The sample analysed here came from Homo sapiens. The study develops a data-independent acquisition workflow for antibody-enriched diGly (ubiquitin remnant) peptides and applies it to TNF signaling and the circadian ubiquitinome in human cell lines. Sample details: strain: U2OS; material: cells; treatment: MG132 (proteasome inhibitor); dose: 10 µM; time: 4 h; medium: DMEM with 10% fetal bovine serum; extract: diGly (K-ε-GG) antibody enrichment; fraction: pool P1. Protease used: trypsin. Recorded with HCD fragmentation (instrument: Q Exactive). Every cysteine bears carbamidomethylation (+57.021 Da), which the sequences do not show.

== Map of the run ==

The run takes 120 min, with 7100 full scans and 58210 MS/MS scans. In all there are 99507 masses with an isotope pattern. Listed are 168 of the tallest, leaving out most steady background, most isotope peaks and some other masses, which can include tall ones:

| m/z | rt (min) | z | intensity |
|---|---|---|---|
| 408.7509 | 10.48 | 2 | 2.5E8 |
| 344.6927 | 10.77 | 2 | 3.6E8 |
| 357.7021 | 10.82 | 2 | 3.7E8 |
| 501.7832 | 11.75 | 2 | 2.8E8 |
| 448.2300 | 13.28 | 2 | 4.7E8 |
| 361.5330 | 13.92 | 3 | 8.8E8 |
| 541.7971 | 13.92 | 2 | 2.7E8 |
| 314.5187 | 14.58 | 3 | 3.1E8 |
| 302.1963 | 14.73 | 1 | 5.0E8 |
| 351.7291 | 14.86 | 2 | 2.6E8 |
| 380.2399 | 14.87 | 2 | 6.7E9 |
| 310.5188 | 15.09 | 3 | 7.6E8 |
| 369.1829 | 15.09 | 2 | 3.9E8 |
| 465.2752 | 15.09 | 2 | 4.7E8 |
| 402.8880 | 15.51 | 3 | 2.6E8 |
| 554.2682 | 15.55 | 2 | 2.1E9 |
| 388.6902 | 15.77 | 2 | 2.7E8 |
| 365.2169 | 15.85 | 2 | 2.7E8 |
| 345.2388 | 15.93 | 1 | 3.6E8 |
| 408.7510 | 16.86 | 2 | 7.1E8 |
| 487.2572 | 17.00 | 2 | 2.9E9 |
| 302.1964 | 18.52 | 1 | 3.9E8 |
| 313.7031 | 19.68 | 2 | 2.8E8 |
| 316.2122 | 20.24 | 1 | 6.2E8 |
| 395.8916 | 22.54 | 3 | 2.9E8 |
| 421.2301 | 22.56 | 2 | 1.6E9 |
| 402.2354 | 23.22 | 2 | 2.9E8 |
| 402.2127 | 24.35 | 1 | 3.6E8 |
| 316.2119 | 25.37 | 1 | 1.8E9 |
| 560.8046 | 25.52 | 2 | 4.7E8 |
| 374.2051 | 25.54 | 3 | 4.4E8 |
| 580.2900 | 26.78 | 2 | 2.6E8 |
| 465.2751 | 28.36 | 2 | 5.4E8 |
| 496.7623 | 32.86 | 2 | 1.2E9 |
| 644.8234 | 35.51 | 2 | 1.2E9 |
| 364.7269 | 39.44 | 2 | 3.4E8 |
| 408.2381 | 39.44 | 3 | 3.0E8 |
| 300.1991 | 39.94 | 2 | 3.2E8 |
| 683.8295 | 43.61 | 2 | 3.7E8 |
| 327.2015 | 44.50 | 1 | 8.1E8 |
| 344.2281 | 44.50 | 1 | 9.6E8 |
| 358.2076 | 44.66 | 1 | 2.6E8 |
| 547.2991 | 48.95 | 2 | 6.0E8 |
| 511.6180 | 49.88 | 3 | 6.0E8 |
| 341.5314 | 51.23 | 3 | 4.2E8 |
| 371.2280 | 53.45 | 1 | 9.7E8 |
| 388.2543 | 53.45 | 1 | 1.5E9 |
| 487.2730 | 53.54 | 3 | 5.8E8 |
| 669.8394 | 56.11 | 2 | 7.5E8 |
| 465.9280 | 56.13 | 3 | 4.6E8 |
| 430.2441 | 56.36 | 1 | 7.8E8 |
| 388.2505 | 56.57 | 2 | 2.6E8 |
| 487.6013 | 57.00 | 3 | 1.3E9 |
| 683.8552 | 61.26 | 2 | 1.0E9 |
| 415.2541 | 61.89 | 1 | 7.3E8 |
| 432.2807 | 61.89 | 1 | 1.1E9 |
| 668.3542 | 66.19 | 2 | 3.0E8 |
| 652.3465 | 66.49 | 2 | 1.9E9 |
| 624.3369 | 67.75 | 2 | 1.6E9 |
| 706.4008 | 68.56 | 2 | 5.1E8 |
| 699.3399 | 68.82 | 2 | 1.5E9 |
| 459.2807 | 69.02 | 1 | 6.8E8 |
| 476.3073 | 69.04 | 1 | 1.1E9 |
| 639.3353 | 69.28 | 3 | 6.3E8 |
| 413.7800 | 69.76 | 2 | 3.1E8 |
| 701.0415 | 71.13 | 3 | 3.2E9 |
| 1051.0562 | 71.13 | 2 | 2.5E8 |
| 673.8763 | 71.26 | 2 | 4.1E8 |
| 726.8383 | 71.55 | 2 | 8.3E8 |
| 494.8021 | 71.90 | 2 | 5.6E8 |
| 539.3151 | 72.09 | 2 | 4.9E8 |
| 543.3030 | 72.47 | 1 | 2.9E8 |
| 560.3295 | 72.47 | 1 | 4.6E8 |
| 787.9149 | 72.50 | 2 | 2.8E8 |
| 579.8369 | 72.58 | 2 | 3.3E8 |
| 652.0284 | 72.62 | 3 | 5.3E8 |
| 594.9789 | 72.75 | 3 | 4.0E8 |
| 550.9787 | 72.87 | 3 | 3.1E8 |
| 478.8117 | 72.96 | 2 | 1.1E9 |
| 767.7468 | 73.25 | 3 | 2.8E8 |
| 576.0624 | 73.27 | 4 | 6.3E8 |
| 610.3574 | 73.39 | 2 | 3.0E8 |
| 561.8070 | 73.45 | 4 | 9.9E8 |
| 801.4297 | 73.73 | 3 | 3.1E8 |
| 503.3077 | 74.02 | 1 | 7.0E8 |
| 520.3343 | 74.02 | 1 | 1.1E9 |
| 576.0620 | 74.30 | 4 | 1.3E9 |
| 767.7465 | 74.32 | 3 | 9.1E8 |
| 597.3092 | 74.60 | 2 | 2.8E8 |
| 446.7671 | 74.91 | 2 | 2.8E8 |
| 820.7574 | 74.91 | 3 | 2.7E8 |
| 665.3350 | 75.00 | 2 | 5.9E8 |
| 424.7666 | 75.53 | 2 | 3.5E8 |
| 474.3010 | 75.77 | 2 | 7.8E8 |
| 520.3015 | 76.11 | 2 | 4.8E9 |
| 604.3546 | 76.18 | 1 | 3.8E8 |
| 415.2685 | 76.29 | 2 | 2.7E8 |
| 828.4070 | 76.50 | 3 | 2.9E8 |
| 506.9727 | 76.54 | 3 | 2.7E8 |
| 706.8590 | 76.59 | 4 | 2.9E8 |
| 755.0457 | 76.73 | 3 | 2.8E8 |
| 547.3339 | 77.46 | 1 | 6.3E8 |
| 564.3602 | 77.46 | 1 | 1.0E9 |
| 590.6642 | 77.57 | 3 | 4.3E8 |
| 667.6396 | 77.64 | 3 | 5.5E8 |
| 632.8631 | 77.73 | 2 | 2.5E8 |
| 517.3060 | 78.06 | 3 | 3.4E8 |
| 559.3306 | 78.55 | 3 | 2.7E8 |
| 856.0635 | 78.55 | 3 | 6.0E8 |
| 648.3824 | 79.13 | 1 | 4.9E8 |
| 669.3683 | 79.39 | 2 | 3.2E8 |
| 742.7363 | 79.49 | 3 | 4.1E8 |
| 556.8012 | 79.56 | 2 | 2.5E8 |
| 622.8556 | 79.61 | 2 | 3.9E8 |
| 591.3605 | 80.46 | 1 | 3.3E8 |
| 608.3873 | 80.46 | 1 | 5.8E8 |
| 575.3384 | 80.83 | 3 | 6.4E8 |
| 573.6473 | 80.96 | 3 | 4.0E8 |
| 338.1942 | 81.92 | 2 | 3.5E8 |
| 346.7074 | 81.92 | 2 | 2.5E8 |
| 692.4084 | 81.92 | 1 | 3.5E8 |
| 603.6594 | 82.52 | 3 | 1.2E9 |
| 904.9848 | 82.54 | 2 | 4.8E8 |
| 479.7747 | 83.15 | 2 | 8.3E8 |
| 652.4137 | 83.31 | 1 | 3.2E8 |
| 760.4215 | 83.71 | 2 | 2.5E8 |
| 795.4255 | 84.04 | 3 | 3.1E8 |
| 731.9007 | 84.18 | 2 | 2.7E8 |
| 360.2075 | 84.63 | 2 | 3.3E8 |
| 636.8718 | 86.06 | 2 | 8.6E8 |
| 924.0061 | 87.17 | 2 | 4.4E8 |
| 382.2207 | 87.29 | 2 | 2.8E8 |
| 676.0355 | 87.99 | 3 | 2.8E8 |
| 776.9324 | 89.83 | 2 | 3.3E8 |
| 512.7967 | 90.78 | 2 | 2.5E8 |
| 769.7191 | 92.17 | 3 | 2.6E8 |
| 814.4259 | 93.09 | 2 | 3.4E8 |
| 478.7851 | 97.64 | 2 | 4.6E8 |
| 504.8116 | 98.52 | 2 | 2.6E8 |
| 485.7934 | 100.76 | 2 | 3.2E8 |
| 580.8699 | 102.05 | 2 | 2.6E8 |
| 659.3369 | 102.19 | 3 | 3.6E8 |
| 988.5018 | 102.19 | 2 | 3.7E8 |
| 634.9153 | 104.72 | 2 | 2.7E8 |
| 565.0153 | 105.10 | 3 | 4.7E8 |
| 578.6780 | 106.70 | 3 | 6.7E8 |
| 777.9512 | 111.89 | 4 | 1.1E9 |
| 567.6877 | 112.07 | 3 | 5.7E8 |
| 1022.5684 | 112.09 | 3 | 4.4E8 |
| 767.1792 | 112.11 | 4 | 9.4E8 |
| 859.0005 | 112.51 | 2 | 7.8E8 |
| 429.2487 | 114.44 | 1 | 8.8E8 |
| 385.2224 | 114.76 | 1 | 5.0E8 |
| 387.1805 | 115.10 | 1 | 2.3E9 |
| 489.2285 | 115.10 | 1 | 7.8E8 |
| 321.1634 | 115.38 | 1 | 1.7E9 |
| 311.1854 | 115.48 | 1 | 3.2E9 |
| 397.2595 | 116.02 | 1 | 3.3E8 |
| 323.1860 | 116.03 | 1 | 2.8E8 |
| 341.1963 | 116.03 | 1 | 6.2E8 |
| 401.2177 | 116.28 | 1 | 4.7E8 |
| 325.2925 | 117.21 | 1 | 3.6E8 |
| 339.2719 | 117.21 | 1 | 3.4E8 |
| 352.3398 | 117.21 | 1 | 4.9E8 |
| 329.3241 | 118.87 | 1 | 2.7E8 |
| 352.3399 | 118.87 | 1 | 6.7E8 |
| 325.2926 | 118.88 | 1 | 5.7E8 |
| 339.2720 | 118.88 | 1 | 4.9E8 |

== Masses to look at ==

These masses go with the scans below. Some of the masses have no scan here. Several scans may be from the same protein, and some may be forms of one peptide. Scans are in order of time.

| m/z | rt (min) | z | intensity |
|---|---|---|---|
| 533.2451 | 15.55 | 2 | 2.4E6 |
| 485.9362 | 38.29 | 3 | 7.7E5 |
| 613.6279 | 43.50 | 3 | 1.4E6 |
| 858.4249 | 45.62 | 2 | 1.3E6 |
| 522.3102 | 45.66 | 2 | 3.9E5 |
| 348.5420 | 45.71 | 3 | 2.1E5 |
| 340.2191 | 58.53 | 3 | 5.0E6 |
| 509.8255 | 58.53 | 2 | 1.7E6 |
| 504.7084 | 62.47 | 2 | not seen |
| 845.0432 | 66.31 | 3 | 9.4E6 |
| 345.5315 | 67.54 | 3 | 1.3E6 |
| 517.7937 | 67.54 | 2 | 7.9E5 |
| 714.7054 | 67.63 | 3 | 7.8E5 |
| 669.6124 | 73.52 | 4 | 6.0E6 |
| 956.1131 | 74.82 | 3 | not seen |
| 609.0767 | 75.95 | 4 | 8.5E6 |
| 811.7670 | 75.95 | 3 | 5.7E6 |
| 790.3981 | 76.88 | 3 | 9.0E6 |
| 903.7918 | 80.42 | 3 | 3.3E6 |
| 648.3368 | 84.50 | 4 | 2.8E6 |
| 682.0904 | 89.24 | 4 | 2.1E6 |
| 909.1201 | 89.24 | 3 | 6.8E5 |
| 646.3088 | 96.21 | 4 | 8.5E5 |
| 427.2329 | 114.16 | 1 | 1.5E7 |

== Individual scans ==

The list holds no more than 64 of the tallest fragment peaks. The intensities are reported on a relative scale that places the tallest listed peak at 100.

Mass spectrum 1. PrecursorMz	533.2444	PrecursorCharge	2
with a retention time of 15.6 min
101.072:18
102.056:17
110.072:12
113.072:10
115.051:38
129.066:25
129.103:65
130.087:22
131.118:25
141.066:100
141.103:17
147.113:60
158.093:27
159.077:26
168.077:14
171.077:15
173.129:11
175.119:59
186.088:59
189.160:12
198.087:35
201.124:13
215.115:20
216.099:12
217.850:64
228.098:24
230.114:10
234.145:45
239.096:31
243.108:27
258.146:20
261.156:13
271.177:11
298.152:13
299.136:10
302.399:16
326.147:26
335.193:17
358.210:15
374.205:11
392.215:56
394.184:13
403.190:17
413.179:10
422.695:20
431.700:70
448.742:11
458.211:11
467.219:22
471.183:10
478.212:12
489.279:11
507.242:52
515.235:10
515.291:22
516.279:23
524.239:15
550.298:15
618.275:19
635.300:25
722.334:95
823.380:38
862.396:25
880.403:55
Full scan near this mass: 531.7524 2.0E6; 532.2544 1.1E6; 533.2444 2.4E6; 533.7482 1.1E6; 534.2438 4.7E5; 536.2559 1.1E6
Best candidate: GGAGTSQDGTSK (prob. 0.99)
Marked peaks:
101.072: imm. Q
115.051: b2
129.066: GA internal
129.103: y1-H2O
130.087: y1-NH3
141.066: GT-H2O internal
147.113: y1
158.093: a3
159.077: GT internal
168.077: b3-H2O
186.088: b3
198.087: SQ-H2O internal
215.115: a4
216.099: SQ internal
230.114: AGT internal
234.145: y2
243.108: b4
326.147: b5-H2O
335.193: y3
374.205: y4-H2O
392.215: y4
403.190: y8-H2O++
413.179: b6-H2O
431.700: y9-H2O++
467.219: y10-H2O++
507.242: y5
524.239: parent-H2O++
618.275: y6-NH3
635.300: y6
722.334: y7
823.380: y8
862.396: y9-H2O
880.403: y9

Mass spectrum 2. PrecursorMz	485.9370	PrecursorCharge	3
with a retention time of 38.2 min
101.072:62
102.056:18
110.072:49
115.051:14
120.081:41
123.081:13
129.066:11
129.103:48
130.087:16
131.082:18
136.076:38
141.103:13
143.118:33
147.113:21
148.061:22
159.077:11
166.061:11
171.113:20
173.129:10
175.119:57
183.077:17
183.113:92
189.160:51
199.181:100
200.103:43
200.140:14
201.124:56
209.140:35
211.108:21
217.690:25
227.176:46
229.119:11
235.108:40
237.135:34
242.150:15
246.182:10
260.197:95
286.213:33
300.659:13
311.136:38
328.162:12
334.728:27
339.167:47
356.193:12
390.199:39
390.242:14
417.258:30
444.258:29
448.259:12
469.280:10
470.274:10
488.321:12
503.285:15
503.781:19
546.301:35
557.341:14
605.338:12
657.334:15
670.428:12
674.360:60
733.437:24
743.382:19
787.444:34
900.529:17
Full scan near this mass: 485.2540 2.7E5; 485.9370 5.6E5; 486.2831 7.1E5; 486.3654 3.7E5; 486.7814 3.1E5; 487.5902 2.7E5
Best candidate: EVQAQLLQEK[+114.0429]R (prob. 0.98)
Marked peaks:
101.072: imm. Q
102.056: a1
175.119: y1
201.124: a2
211.108: b2-H2O
229.119: b2
328.162: QAQ internal
339.167: b3-H2O
417.258: y2
546.301: y3
605.338: y9-H2O++
657.334: y4-NH3
674.360: y4
787.444: y5
900.529: y6

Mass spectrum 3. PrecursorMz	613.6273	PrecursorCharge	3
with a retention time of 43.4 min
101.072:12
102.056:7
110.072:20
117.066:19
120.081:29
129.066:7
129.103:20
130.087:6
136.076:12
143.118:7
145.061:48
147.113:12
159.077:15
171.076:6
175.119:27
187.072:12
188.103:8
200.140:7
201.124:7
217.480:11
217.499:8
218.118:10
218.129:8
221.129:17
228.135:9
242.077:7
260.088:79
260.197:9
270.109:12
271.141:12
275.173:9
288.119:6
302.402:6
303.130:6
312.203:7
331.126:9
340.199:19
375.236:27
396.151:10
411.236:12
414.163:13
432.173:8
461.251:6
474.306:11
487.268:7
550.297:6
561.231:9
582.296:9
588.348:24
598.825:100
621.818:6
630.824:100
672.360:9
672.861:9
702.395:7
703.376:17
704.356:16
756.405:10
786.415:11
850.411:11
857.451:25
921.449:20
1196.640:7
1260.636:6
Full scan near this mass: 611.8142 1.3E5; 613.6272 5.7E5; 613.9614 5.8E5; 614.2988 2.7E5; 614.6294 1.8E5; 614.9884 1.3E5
Best candidate: SGDATFPK[+114.0429]AM[+15.9949]DNVTVR (prob. 0.99)
Marked peaks:
117.066: a2
120.081: imm. F
145.061: b2
159.077: DA-CO internal
175.119: y1
187.072: DA internal
201.124: VT internal
242.077: b3-H2O
260.088: b3
270.109: DAT-H2O internal
288.119: DAT internal
303.130: a4
312.203: PK[+114.0429]-CO internal
331.126: b4
340.199: PK[+114.0429] internal
375.236: y3
411.236: PK[+114.0429]A internal
414.163: b5-H2O
432.173: b5
474.306: y4
487.268: FPK[+114.0429] internal
550.297: y9-CH4SO++
561.231: b6-H2O
582.296: y9++
588.348: y5
598.825: y10-CH4SO++
621.818: y10-H2O++
630.824: y10++
672.360: y11-CH4SO++
672.861: y11-CH4SO++ M+1
703.376: y6
704.356: y11++
786.415: y7-CH4SO
850.411: y7
857.451: y8-CH4SO
921.449: y8
1196.640: y10-CH4SO
1260.636: y10

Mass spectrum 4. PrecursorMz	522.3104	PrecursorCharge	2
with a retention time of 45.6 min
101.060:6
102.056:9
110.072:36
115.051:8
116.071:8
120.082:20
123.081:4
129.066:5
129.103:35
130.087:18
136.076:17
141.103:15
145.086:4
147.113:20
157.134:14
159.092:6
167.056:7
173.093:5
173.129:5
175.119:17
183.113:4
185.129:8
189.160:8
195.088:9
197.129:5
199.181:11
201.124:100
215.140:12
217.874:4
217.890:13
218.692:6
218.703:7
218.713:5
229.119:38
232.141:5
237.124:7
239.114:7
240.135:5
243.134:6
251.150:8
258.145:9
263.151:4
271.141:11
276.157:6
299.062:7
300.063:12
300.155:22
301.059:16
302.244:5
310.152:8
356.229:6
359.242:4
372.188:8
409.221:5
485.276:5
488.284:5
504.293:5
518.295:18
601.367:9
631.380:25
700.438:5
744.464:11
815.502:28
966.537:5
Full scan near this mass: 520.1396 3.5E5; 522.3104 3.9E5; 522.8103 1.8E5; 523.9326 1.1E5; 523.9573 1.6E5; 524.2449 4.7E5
Best candidate: DIAILK[+114.0429]EK (prob. 0.99)
Marked peaks:
102.056: imm. E
129.103: y1-H2O
130.087: y1-NH3
147.113: y1
201.124: a2
229.119: b2
258.145: y2-H2O
276.157: y2
300.155: b3
485.276: LK[+114.0429]E internal
518.295: y3
631.380: y4
744.464: y5
815.502: y6

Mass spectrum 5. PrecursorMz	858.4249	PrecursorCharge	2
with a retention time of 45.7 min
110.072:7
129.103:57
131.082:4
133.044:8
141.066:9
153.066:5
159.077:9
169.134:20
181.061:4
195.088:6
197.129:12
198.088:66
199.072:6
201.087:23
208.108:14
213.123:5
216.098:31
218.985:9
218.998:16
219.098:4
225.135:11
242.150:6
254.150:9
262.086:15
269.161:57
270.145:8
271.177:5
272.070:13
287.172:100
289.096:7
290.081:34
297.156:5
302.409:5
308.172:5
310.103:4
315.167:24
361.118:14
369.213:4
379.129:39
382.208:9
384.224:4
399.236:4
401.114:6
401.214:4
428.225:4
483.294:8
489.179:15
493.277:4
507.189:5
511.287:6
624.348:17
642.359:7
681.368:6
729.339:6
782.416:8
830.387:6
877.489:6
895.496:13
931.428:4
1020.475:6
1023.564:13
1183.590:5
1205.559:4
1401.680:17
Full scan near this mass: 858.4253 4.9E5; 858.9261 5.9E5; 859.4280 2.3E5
Best candidate: GTGVPVGQK[+114.0429]GTLQCEA (prob. 0.99)
Marked peaks:
131.082: a2
133.044: imm. C(cam)
141.066: b2-H2O
159.077: b2
198.088: b3-H2O
201.087: y2-H2O
216.098: b3
219.098: y2
254.150: GVP internal
287.172: a4
297.156: b4-H2O
315.167: b4
361.118: y3-H2O
379.129: y3
382.208: PVGQ internal
401.214: K[+114.0429]GT internal
428.225: GQK[+114.0429] internal
483.294: a6
489.179: y4-H2O
493.277: b6-H2O
507.189: y4
511.287: b6
624.348: PVGQK[+114.0429] internal
681.368: PVGQK[+114.0429]G internal
1020.475: y8
1205.559: y10
1401.680: y12

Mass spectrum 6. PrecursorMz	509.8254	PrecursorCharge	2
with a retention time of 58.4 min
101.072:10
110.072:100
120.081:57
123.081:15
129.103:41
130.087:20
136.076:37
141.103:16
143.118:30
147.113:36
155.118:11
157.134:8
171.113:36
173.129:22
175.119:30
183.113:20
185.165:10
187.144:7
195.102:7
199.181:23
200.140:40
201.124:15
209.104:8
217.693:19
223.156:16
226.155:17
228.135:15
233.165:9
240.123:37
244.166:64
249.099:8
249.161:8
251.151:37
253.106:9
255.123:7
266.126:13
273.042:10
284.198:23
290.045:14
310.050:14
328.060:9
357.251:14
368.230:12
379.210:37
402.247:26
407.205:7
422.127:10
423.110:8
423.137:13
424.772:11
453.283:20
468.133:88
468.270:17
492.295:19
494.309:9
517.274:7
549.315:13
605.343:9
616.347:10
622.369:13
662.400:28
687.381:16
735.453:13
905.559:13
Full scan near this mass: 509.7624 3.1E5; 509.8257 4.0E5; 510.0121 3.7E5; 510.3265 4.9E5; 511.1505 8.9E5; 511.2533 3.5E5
Best candidate: IGLIQHLPK (prob. 0.99)
Marked peaks:
101.072: imm. Q
110.072: imm. H
129.103: y1-H2O
130.087: y1-NH3
143.118: a2
147.113: y1
171.113: b2
226.155: y2-H2O
244.166: y2
284.198: b3
357.251: y3
368.230: y6++
379.210: IQH internal
424.772: y7++
453.283: y8++
492.295: LIQH internal
494.309: y4
605.343: y5-NH3
622.369: y5
662.400: b6
735.453: y6
905.559: y8

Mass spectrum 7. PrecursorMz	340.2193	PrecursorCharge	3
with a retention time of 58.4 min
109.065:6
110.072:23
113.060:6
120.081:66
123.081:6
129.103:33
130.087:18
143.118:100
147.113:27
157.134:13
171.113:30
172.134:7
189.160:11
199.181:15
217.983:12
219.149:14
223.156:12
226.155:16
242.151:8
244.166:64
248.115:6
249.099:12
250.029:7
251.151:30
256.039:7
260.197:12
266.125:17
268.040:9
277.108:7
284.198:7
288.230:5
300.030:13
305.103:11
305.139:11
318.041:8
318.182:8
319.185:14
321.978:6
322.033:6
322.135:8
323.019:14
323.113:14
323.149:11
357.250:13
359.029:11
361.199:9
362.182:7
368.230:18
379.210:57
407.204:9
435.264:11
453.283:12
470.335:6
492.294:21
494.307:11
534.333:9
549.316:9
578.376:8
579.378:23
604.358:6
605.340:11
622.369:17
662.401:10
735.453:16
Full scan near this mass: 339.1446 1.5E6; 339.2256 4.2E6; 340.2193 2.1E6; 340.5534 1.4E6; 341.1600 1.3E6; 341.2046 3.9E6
Same neutral mass as scan 6, in a different charge state and at about the same time. The peaks in common include scan 6's y1, y2, y3, y4, y5, y6, y6++ and y8++.
Best candidate: IGLIQHLPK (prob. 0.99)
Marked peaks:
110.072: imm. H
129.103: y1-H2O
130.087: y1-NH3
143.118: a2
147.113: y1
171.113: b2
226.155: y2-H2O
244.166: y2
284.198: b3
357.250: y3
368.230: y6++
379.210: IQH internal
453.283: y8++
492.294: LIQH internal
494.307: y4
605.340: y5-NH3
622.369: y5
662.401: b6
735.453: y6

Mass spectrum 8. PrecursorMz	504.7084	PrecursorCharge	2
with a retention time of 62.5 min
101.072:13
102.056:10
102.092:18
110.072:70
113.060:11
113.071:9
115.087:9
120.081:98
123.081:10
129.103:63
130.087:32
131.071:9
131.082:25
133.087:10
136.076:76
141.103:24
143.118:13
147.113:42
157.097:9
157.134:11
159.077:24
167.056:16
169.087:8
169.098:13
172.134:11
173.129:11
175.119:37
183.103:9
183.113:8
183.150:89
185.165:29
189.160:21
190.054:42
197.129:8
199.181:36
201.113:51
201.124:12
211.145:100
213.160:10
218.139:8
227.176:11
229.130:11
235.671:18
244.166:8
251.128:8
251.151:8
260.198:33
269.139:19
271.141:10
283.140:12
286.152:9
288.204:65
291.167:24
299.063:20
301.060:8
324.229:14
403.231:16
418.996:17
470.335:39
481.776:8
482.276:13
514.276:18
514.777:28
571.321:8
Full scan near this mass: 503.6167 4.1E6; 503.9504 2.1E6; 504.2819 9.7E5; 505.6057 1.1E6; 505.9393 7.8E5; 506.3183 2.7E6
Best candidate: not identified

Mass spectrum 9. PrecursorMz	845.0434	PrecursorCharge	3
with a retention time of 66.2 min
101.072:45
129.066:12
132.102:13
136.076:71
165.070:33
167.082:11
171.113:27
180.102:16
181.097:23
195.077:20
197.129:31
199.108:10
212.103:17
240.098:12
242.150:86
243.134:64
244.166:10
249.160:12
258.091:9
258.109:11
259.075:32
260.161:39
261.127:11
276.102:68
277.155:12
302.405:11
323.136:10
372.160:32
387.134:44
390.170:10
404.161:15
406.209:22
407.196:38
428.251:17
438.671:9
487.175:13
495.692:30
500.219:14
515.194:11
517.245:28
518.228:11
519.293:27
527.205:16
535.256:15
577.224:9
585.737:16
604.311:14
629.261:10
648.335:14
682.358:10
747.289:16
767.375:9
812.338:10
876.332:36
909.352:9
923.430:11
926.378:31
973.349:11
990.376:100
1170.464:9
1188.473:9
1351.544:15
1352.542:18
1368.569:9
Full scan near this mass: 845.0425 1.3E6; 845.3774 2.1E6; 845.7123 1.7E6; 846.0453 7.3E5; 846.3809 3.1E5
Best candidate: M[+15.9949]QNHGYENPTYK[+114.0429]YLEQM[+15.9949]QI (prob. 0.99)
Marked peaks:
101.072: imm. Q
132.102: y1
136.076: imm. Y
171.113: PT-CO internal
181.097: PT-H2O internal
199.108: PT internal
212.103: b2-CH4SO
240.098: EQ-H2O internal
242.150: y2-H2O
243.134: y2-NH3
249.160: YL-CO internal
258.091: b2-H2O
258.109: EQ internal
259.075: b2-NH3
260.161: y2
276.102: b2
277.155: YL internal
390.170: y3-NH3
404.161: QM[+15.9949]Q internal
406.209: YK[+114.0429] internal
407.196: y3
438.671: b7++
487.175: b8-NH3++
495.692: b8++
517.245: y4-H2O
518.228: y4-NH3
519.293: K[+114.0429]YL internal
527.205: b4
535.256: y4
585.737: b10-H2O++
604.311: PTYK[+114.0429] internal
648.335: K[+114.0429]YLE internal
682.358: YK[+114.0429]YL internal
747.289: b6
767.375: PTYK[+114.0429]Y internal
812.338: b7-CH4SO
876.332: b7
926.378: b8-CH4SO
973.349: b8-NH3
990.376: b8
1170.464: b10-H2O
1188.473: b10
1351.544: b11
1352.542: b11 M+1

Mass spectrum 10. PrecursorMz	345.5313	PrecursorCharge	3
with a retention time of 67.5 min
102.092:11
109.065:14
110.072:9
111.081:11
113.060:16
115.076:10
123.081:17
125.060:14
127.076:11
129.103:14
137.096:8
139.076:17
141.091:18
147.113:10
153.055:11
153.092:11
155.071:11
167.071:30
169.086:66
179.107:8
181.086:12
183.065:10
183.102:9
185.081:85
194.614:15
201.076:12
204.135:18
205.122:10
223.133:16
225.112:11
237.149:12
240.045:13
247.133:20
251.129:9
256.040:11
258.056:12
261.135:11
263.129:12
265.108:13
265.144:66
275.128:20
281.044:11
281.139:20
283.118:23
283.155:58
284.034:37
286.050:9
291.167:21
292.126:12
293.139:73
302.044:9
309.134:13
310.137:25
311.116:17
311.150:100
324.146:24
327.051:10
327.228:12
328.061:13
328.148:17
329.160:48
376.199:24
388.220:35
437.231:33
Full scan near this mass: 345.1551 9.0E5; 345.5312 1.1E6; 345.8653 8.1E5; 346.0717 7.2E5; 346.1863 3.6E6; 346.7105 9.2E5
Best candidate: WHIPIPSGK (prob. 0.90)
Marked peaks:
110.072: imm. H
129.103: y1-H2O
147.113: y1
194.614: y4++
204.135: y2
291.167: y3
324.146: b2
388.220: y4
437.231: b3

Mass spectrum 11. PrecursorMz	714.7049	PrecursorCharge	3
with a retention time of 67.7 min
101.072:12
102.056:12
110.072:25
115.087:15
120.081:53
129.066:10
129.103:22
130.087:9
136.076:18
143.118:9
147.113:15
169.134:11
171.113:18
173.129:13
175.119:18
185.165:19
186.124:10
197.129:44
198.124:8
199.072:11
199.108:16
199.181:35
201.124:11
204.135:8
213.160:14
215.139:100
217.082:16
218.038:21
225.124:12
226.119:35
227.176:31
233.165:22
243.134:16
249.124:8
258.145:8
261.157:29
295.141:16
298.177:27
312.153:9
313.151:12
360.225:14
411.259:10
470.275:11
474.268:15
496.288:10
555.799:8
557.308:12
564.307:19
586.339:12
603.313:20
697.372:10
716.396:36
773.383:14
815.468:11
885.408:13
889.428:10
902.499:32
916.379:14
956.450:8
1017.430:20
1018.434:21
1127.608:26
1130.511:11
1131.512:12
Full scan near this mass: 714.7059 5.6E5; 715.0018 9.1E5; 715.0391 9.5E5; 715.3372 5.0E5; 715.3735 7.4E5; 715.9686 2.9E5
Best candidate: EISESK[+114.0429]NLPQSVIENVGGK (prob. 0.99)
Marked peaks:
101.072: imm. Q
102.056: a1
129.103: y1-H2O
130.087: y1-NH3
147.113: y1
186.124: y2-H2O
204.135: y2
215.139: a2
225.124: b2-H2O
243.134: b2
261.157: y3
295.141: PQS-H2O internal
312.153: b3-H2O
313.151: PQS internal
360.225: y4
470.275: K[+114.0429]NL internal
474.268: y5
555.799: y11-NH3++
557.308: SK[+114.0429]NL internal
564.307: y11++
603.313: y6
716.396: y7
815.468: y8
902.499: y9
1127.608: y11

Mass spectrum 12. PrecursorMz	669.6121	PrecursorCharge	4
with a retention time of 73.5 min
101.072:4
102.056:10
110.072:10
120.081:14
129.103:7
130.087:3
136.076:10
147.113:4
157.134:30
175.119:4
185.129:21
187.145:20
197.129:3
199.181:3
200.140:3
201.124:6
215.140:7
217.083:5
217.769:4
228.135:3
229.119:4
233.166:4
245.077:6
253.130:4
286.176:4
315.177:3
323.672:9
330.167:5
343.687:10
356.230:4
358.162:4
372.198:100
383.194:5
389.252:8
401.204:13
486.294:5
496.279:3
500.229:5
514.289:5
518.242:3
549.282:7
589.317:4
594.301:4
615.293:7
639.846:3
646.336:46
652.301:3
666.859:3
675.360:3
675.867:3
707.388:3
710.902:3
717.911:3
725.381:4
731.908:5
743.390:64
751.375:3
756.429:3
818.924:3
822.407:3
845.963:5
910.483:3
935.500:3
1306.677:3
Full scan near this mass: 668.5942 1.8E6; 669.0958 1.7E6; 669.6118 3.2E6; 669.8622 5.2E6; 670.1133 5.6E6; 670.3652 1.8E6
Best candidate: ALTDIK[+114.0429]IATGHNIIDELPPCK[+114.0429]K (prob. 0.85)
Marked peaks:
102.056: imm. E
110.072: imm. H
129.103: y1-H2O
130.087: y1-NH3
147.113: y1
157.134: a2
185.129: b2
187.145: LT-CO internal
197.129: LT-H2O internal
200.140: NI-CO internal
201.124: DI-CO internal
215.140: LT internal
217.083: TD internal
228.135: NI internal
229.119: DI internal
245.077: DE internal
286.176: b3
323.672: y4++
330.167: LTD internal
356.230: IK[+114.0429] internal
358.162: IDE internal
372.198: y5++
383.194: b4-H2O
389.252: y2
401.204: b4
486.294: a5
496.279: b5-H2O
500.229: PCK[+114.0429] internal
514.289: b5
549.282: y3
646.336: y4
675.360: b12++
675.867: b12++ M+1
731.908: b13++
743.390: y5
756.429: b6
845.963: b15++
910.483: b16++

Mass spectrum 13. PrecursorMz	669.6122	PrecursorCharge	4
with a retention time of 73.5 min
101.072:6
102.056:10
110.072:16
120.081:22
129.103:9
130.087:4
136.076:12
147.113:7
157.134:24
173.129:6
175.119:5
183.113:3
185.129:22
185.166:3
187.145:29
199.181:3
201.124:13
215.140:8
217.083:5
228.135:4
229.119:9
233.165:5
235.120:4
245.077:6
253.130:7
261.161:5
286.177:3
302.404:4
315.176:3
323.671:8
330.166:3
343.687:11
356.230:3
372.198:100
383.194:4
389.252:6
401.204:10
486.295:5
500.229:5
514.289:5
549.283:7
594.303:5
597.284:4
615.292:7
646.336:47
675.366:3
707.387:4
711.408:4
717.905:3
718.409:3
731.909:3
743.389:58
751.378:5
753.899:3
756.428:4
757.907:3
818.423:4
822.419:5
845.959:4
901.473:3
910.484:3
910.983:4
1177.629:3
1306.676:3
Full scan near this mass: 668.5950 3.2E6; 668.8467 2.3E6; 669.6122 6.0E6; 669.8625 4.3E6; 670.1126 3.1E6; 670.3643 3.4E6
The same precursor as scan 12 and at about the same time. Recurring here: that scan's b16++, y1, y2, y3, y4, y4++, y5 and y5++.
Best candidate: ALTDIK[+114.0429]IATGHNIIDELPPCK[+114.0429]K (prob. 0.85)
Marked peaks:
102.056: imm. E
110.072: imm. H
129.103: y1-H2O
130.087: y1-NH3
147.113: y1
157.134: a2
185.129: b2
187.145: LT-CO internal
201.124: DI-CO internal
215.140: LT internal
217.083: TD internal
228.135: NI internal
229.119: DI internal
245.077: DE internal
286.177: b3
323.671: y4++
330.166: LTD internal
356.230: IK[+114.0429] internal
372.198: y5++
383.194: b4-H2O
389.252: y2
401.204: b4
486.295: a5
500.229: PCK[+114.0429] internal
514.289: b5
549.283: y3
597.284: PPCK[+114.0429] internal
646.336: y4
675.366: b12++
731.909: b13++
743.389: y5
756.428: b6
845.959: b15++
901.473: b16-H2O++
910.484: b16++
910.983: b16++ M+1

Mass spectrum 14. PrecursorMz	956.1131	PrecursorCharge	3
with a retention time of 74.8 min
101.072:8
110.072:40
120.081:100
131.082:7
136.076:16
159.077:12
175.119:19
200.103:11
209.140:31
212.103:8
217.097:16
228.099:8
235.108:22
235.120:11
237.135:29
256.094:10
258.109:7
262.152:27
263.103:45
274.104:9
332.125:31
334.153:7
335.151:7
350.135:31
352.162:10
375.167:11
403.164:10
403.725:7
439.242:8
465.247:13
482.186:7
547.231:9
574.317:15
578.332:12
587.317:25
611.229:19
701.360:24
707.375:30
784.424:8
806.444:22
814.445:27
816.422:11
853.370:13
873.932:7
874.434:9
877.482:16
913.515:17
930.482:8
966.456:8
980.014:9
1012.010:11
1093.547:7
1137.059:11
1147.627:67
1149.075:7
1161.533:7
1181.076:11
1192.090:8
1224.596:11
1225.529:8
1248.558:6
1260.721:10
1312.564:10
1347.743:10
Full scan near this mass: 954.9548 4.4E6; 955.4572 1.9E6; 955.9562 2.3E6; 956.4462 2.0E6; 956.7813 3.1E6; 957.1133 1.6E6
Best candidate: HVDLLEVAQETDGFSGSDLK[+114.0429]EM[+15.9949]CR (prob. 0.90)
Marked peaks:
101.072: imm. Q
110.072: imm. H
120.081: imm. F
175.119: y1
209.140: a2
237.135: b2
256.094: TDG-H2O internal
274.104: TDG internal
334.153: b3-H2O
335.151: y2
352.162: b3
403.725: b7++
439.242: b8++
465.247: b4
482.186: y3
547.231: y4-CH4SO
578.332: b5
611.229: y4
707.375: b6
806.444: b7
853.370: y5
877.482: b8
966.456: y6
1161.533: y9-CH4SO
1225.529: y9
1312.564: y10

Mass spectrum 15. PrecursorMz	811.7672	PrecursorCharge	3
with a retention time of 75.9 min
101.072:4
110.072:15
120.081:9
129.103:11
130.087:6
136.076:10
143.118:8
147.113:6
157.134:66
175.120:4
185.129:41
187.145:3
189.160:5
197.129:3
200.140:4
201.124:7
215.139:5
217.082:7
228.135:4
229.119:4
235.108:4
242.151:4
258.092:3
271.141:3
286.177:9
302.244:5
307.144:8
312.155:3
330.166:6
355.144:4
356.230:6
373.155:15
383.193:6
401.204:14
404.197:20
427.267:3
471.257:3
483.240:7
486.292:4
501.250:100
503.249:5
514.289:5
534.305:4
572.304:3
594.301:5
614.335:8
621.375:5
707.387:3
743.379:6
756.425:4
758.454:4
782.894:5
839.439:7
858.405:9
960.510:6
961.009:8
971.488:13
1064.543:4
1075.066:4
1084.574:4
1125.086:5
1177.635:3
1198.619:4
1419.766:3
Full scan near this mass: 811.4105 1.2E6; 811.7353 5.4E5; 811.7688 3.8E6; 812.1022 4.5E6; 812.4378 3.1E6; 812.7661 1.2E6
Against scan 12, this peptide measures about 242.14 Da lighter. Shared peaks include that scan's b2, b3, b4, b5, b6 and y1. Shifted by that mass: scan 12's y3 to 307.144 (y2 here), y4 to 404.197 (y3 here), y5 to 501.250 (y4 here).
Best candidate: ALTDIK[+114.0429]IATGHNIIDELPPCK (prob. 0.99)
Marked peaks:
110.072: imm. H
129.103: y1-H2O
130.087: y1-NH3
147.113: y1
157.134: a2
185.129: b2
187.145: LT-CO internal
197.129: LT-H2O internal
200.140: NI-CO internal
201.124: DI-CO internal
215.139: LT internal
217.082: TD internal
228.135: NI internal
229.119: DI internal
258.092: PC internal
286.177: b3
307.144: y2
312.155: LTD-H2O internal
330.166: LTD internal
355.144: PPC internal
356.230: IK[+114.0429] internal
383.193: b4-H2O
401.204: b4
404.197: y3
427.267: K[+114.0429]IA internal
471.257: DIK[+114.0429] internal
483.240: y4-H2O
486.292: a5
501.250: y4
514.289: b5
572.304: TDIK[+114.0429] internal
614.335: y5
743.379: y6
756.425: b6
782.894: y14++
839.439: y15++
858.405: y7
960.510: y16++
961.009: y16++ M+1
971.488: y8
1084.574: y9
1125.086: y19++
1198.619: y10

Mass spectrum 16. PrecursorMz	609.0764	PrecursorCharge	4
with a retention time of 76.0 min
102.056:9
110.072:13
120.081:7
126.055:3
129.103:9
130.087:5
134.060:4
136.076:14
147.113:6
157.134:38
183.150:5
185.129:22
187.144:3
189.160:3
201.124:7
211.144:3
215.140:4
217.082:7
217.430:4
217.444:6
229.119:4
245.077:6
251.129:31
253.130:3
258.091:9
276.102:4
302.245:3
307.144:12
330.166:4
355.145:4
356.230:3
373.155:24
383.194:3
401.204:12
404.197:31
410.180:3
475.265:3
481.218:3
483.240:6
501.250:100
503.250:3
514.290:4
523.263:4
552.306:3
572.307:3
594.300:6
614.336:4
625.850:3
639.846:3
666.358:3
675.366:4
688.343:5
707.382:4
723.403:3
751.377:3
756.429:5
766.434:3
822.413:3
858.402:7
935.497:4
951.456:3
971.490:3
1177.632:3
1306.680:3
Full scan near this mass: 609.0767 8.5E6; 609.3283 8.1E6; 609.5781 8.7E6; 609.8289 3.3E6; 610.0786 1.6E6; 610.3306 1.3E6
The same neutral mass as scan 15, at another charge and at about the same time. Shared peaks include that scan's b6, y1, y2, y3, y4, y5, y7 and y8.
Best candidate: ALTDIK[+114.0429]IATGHNIIDELPPCK (prob. 0.99)
Marked peaks:
102.056: imm. E
110.072: imm. H
129.103: y1-H2O
130.087: y1-NH3
147.113: y1
157.134: a2
183.150: LP-CO internal
185.129: b2
187.144: LT-CO internal
201.124: DI-CO internal
211.144: LP internal
215.140: LT internal
217.082: TD internal
229.119: DI internal
245.077: DE internal
251.129: y4++
258.091: PC internal
307.144: y2
330.166: LTD internal
355.145: PPC internal
356.230: IK[+114.0429] internal
383.194: b4-H2O
401.204: b4
404.197: y3
410.180: TGHN internal
483.240: y4-H2O
501.250: y4
514.290: b5
572.307: TDIK[+114.0429] internal
614.336: y5
666.358: b12-H2O++
675.366: b12++
688.343: y12-NH3++
756.429: b6
858.402: y7
971.490: y8

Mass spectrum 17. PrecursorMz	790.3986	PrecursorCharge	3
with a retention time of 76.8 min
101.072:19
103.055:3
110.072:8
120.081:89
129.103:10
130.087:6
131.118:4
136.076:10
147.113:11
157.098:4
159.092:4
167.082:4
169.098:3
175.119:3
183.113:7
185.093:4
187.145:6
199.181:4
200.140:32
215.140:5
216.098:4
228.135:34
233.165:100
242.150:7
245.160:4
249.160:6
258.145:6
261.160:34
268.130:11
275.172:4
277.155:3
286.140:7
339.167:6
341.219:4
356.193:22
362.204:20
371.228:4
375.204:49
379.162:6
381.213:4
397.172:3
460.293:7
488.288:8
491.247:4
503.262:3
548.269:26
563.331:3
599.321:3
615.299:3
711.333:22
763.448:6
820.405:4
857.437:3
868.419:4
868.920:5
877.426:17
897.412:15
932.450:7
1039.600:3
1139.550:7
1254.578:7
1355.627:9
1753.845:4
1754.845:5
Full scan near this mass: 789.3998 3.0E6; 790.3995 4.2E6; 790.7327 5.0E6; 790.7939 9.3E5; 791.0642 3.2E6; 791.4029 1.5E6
Best candidate: FINLQPSTLTDK[+114.0429]WYGESQK (prob. 0.99)
Marked peaks:
101.072: imm. Q
120.081: imm. F
129.103: y1-H2O
130.087: y1-NH3
136.076: imm. Y
147.113: y1
157.098: PS-CO internal
159.092: imm. W
167.082: PS-H2O internal
185.093: PS internal
187.145: TL-CO internal
200.140: IN-CO internal
215.140: TL internal
216.098: SQ internal
228.135: IN internal
233.165: a2
242.150: LQ internal
258.145: y2-NH3
261.160: b2
268.130: PST-H2O internal
275.172: y2
286.140: PST internal
341.219: INL internal
356.193: NLQ internal
362.204: y3
375.204: b3
460.293: a4
488.288: b4
491.247: y4
548.269: y5
599.321: b5-NH3
615.299: PSTLTD internal
711.333: y6
868.419: y14-H2O++
868.920: y14-NH3++
877.426: y14++
897.412: y7
932.450: y15-H2O++
1139.550: y8
1254.578: y9
1355.627: y10
1753.845: y14
1754.845: y14 M+1

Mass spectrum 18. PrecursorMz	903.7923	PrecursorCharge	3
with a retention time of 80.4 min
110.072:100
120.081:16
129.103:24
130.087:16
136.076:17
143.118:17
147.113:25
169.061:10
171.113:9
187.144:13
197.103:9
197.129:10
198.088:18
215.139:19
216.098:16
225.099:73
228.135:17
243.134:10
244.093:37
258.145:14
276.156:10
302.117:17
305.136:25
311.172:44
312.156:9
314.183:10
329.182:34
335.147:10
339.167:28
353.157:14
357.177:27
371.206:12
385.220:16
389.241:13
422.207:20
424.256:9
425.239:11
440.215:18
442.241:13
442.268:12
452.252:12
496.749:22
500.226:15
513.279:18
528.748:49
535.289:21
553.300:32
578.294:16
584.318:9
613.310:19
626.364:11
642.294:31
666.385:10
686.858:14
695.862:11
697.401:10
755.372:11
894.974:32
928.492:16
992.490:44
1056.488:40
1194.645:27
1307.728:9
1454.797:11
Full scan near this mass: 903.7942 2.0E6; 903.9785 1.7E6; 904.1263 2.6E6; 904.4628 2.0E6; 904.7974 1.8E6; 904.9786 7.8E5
Best candidate: EGGLLTLAGAK[+114.0429]AALDGTPGM[+15.9949]IGYGM[+15.9949]AK (prob. 0.90)
Marked peaks:
129.103: y1-H2O
130.087: y1-NH3
136.076: imm. Y
147.113: y1
169.061: b2-H2O
216.098: a3
228.135: GGL internal
244.093: b3
302.117: PGM[+15.9949] internal
329.182: a4
339.167: b4-H2O
357.177: b4
371.206: GAK[+114.0429] internal
385.220: AK[+114.0429]A internal
422.207: y4
442.241: AGAK[+114.0429] internal
452.252: b5-H2O
496.749: y10-CH4SO++
528.748: y10++
553.300: b6-H2O
578.294: y6-CH4SO
642.294: y6
666.385: b7-H2O
755.372: y7
992.490: y10-CH4SO
1056.488: y10

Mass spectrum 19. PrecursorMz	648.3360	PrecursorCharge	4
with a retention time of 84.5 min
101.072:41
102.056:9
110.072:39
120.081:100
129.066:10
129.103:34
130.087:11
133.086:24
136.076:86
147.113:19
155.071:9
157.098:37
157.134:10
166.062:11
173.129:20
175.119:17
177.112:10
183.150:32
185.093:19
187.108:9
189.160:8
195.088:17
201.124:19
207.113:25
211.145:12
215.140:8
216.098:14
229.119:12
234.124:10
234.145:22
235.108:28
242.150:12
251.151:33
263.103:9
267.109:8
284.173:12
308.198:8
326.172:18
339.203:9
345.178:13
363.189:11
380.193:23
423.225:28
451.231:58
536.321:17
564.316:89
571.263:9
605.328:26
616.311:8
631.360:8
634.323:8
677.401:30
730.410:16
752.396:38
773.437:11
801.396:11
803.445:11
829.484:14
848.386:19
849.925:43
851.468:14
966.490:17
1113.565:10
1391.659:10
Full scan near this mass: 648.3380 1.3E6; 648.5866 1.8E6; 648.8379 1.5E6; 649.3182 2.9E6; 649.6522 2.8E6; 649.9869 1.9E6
Best candidate: IHEAIIQSPPIDYFDVFK[+114.0429]ESK (prob. 0.99)
Marked peaks:
101.072: imm. Q
102.056: imm. E
110.072: imm. H
120.081: imm. F
129.103: y1-H2O
130.087: y1-NH3
136.076: imm. Y
147.113: y1
157.098: SP-CO internal
183.150: PI-CO internal
185.093: SP internal
201.124: ID-CO internal
211.145: PI internal
216.098: QS internal
229.119: ID internal
234.145: y2
235.108: FD-CO internal
242.150: IQ internal
251.151: b2
263.103: FD internal
267.109: HE internal
308.198: PPI internal
326.172: PID internal
339.203: b6++
345.178: y3-H2O
363.189: y3
380.193: b3
423.225: PPID internal
451.231: b4
536.321: a5
564.316: b5
605.328: y4
677.401: b6
752.396: y5
801.396: y12++
849.925: y13++
851.468: y6
966.490: y7
1113.565: y8
1391.659: y10

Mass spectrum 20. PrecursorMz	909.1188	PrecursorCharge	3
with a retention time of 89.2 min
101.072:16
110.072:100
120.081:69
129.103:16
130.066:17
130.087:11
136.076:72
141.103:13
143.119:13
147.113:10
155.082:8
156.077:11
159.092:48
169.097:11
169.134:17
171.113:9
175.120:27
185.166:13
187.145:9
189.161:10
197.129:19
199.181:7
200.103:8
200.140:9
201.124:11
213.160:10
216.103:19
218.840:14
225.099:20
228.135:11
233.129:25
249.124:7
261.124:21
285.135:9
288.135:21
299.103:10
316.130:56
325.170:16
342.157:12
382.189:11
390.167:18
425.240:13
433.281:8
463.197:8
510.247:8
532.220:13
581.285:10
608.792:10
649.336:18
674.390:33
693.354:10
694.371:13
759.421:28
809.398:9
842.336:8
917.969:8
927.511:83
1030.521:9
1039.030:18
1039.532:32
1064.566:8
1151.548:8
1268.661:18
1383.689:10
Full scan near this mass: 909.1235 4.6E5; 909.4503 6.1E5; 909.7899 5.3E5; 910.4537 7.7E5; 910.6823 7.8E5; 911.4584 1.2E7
Best candidate: WEFSVPFHQALN[+0.9840]GFHPAPLCTIR (prob. 0.90)
Marked peaks:
101.072: imm. Q
110.072: imm. H
120.081: imm. F
141.103: PA-CO internal
159.092: imm. W
169.097: PA internal
169.134: VP-CO internal
175.120: y1
197.129: VP internal
200.103: QA internal
285.135: FH internal
288.135: a2
316.130: b2
342.157: GFH internal
382.189: PFH internal
463.197: b3
510.247: PFHQ internal
532.220: b4-H2O
581.285: PFHQA internal
694.371: PFHQAL internal
759.421: y6
927.511: y8
1030.521: y18-NH3++
1039.030: y18++
1039.532: y18++ M+1
1064.566: y9
1268.661: y11
1383.689: y12

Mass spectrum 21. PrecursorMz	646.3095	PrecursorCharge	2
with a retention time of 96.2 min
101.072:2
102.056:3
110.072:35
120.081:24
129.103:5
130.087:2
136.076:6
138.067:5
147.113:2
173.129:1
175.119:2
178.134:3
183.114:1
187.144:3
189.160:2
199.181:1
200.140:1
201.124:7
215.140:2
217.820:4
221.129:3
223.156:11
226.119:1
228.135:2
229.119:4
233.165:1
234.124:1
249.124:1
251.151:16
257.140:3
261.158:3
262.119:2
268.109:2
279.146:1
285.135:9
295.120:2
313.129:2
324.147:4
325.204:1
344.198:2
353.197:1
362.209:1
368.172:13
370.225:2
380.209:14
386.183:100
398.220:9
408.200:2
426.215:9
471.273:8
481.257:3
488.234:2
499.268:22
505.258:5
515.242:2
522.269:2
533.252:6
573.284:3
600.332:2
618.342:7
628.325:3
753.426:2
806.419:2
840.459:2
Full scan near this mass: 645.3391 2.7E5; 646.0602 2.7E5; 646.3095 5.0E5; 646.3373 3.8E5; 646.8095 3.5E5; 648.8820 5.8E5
Best candidate: not identified

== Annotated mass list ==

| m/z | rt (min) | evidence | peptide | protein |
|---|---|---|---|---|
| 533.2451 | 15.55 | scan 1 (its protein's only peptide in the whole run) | GGAGTSQDGTSK | NXF1 (rests on one peptide) |
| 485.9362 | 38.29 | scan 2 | EVQAQLLQEK[+114.0429]R | CCDC121 |
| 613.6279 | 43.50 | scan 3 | SGDATFPK[+114.0429]AM[+15.9949]DNVTVR | NTM (or a close relative) |
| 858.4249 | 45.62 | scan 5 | GTGVPVGQK[+114.0429]GTLQCEA | NTM |
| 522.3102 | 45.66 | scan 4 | DIAILK[+114.0429]EK | CCDC121 |
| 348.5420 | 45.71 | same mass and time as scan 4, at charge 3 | DIAILK[+114.0429]EK | CCDC121 |
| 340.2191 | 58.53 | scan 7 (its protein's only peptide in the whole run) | IGLIQHLPK | RNF11 (rests on one peptide) |
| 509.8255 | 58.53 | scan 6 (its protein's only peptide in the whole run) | IGLIQHLPK | RNF11 (rests on one peptide) |
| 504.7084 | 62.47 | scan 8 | unassigned | - |
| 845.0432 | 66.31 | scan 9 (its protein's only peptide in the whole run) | M[+15.9949]QNHGYENPTYK[+114.0429]YLEQM[+15.9949]QI | APLP2 (rests on one peptide) |
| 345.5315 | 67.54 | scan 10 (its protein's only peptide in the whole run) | WHIPIPSGK | TMEM87A (rests on one peptide) |
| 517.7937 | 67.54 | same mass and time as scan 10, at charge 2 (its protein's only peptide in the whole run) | WHIPIPSGK | TMEM87A (rests on one peptide) |
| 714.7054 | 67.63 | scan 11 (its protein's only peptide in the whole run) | EISESK[+114.0429]NLPQSVIENVGGK | PAPOLA (rests on one peptide) |
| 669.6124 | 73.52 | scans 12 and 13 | ALTDIK[+114.0429]IATGHNIIDELPPCK[+114.0429]K | SYPL1 |
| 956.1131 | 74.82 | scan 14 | HVDLLEVAQETDGFSGSDLK[+114.0429]EM[+15.9949]CR | ATAD1 |
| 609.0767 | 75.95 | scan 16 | ALTDIK[+114.0429]IATGHNIIDELPPCK | SYPL1 |
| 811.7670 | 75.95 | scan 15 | ALTDIK[+114.0429]IATGHNIIDELPPCK | SYPL1 |
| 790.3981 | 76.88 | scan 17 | FINLQPSTLTDK[+114.0429]WYGESQK | ATAD1 |
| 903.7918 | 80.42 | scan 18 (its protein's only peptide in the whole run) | EGGLLTLAGAK[+114.0429]AALDGTPGM[+15.9949]IGYGM[+15.9949]AK | QDPR (rests on one peptide) |
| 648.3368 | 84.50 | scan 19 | IHEAIIQSPPIDYFDVFK[+114.0429]ESK | ARMT1 |
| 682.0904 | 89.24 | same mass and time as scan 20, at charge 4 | WEFSVPFHQALN[+0.9840]GFHPAPLCTIR | ARMT1 |
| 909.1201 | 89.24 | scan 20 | WEFSVPFHQALN[+0.9840]GFHPAPLCTIR | ARMT1 |
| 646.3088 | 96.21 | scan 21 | unassigned | - |
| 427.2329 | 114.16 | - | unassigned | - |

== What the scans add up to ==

- Scans 2 and 4: 2 peptides of Coiled-coil domain-containing protein 121 (CCDC121, Q6ZUS5). These scans cover residues 109-116 and 141-151 of its 278 residues.
- Scans 3 and 5: 2 peptides of Neurotrimin (NTM, Q9P121). These scans cover residues 33-48 and 230-245 of its 344 residues. 1 of the peptides could also come from a close relative.
- Scans 12, 13, 15 and 16: 2 peptides of Synaptophysin-like protein 1 (SYPL1, Q16563). These scans cover residues 174-195 of its 259 residues.
- Scans 14 and 17: 2 peptides of Outer mitochondrial transmembrane helix translocase (ATAD1, Q8NBU5). These scans cover residues 154-172 and 281-304 of its 361 residues.
- Scans 19 and 20: 2 peptides of Damage-control phosphatase ARMT1 (ARMT1, Q9H993). These scans cover residues 124-144 and 379-401 of its 441 residues.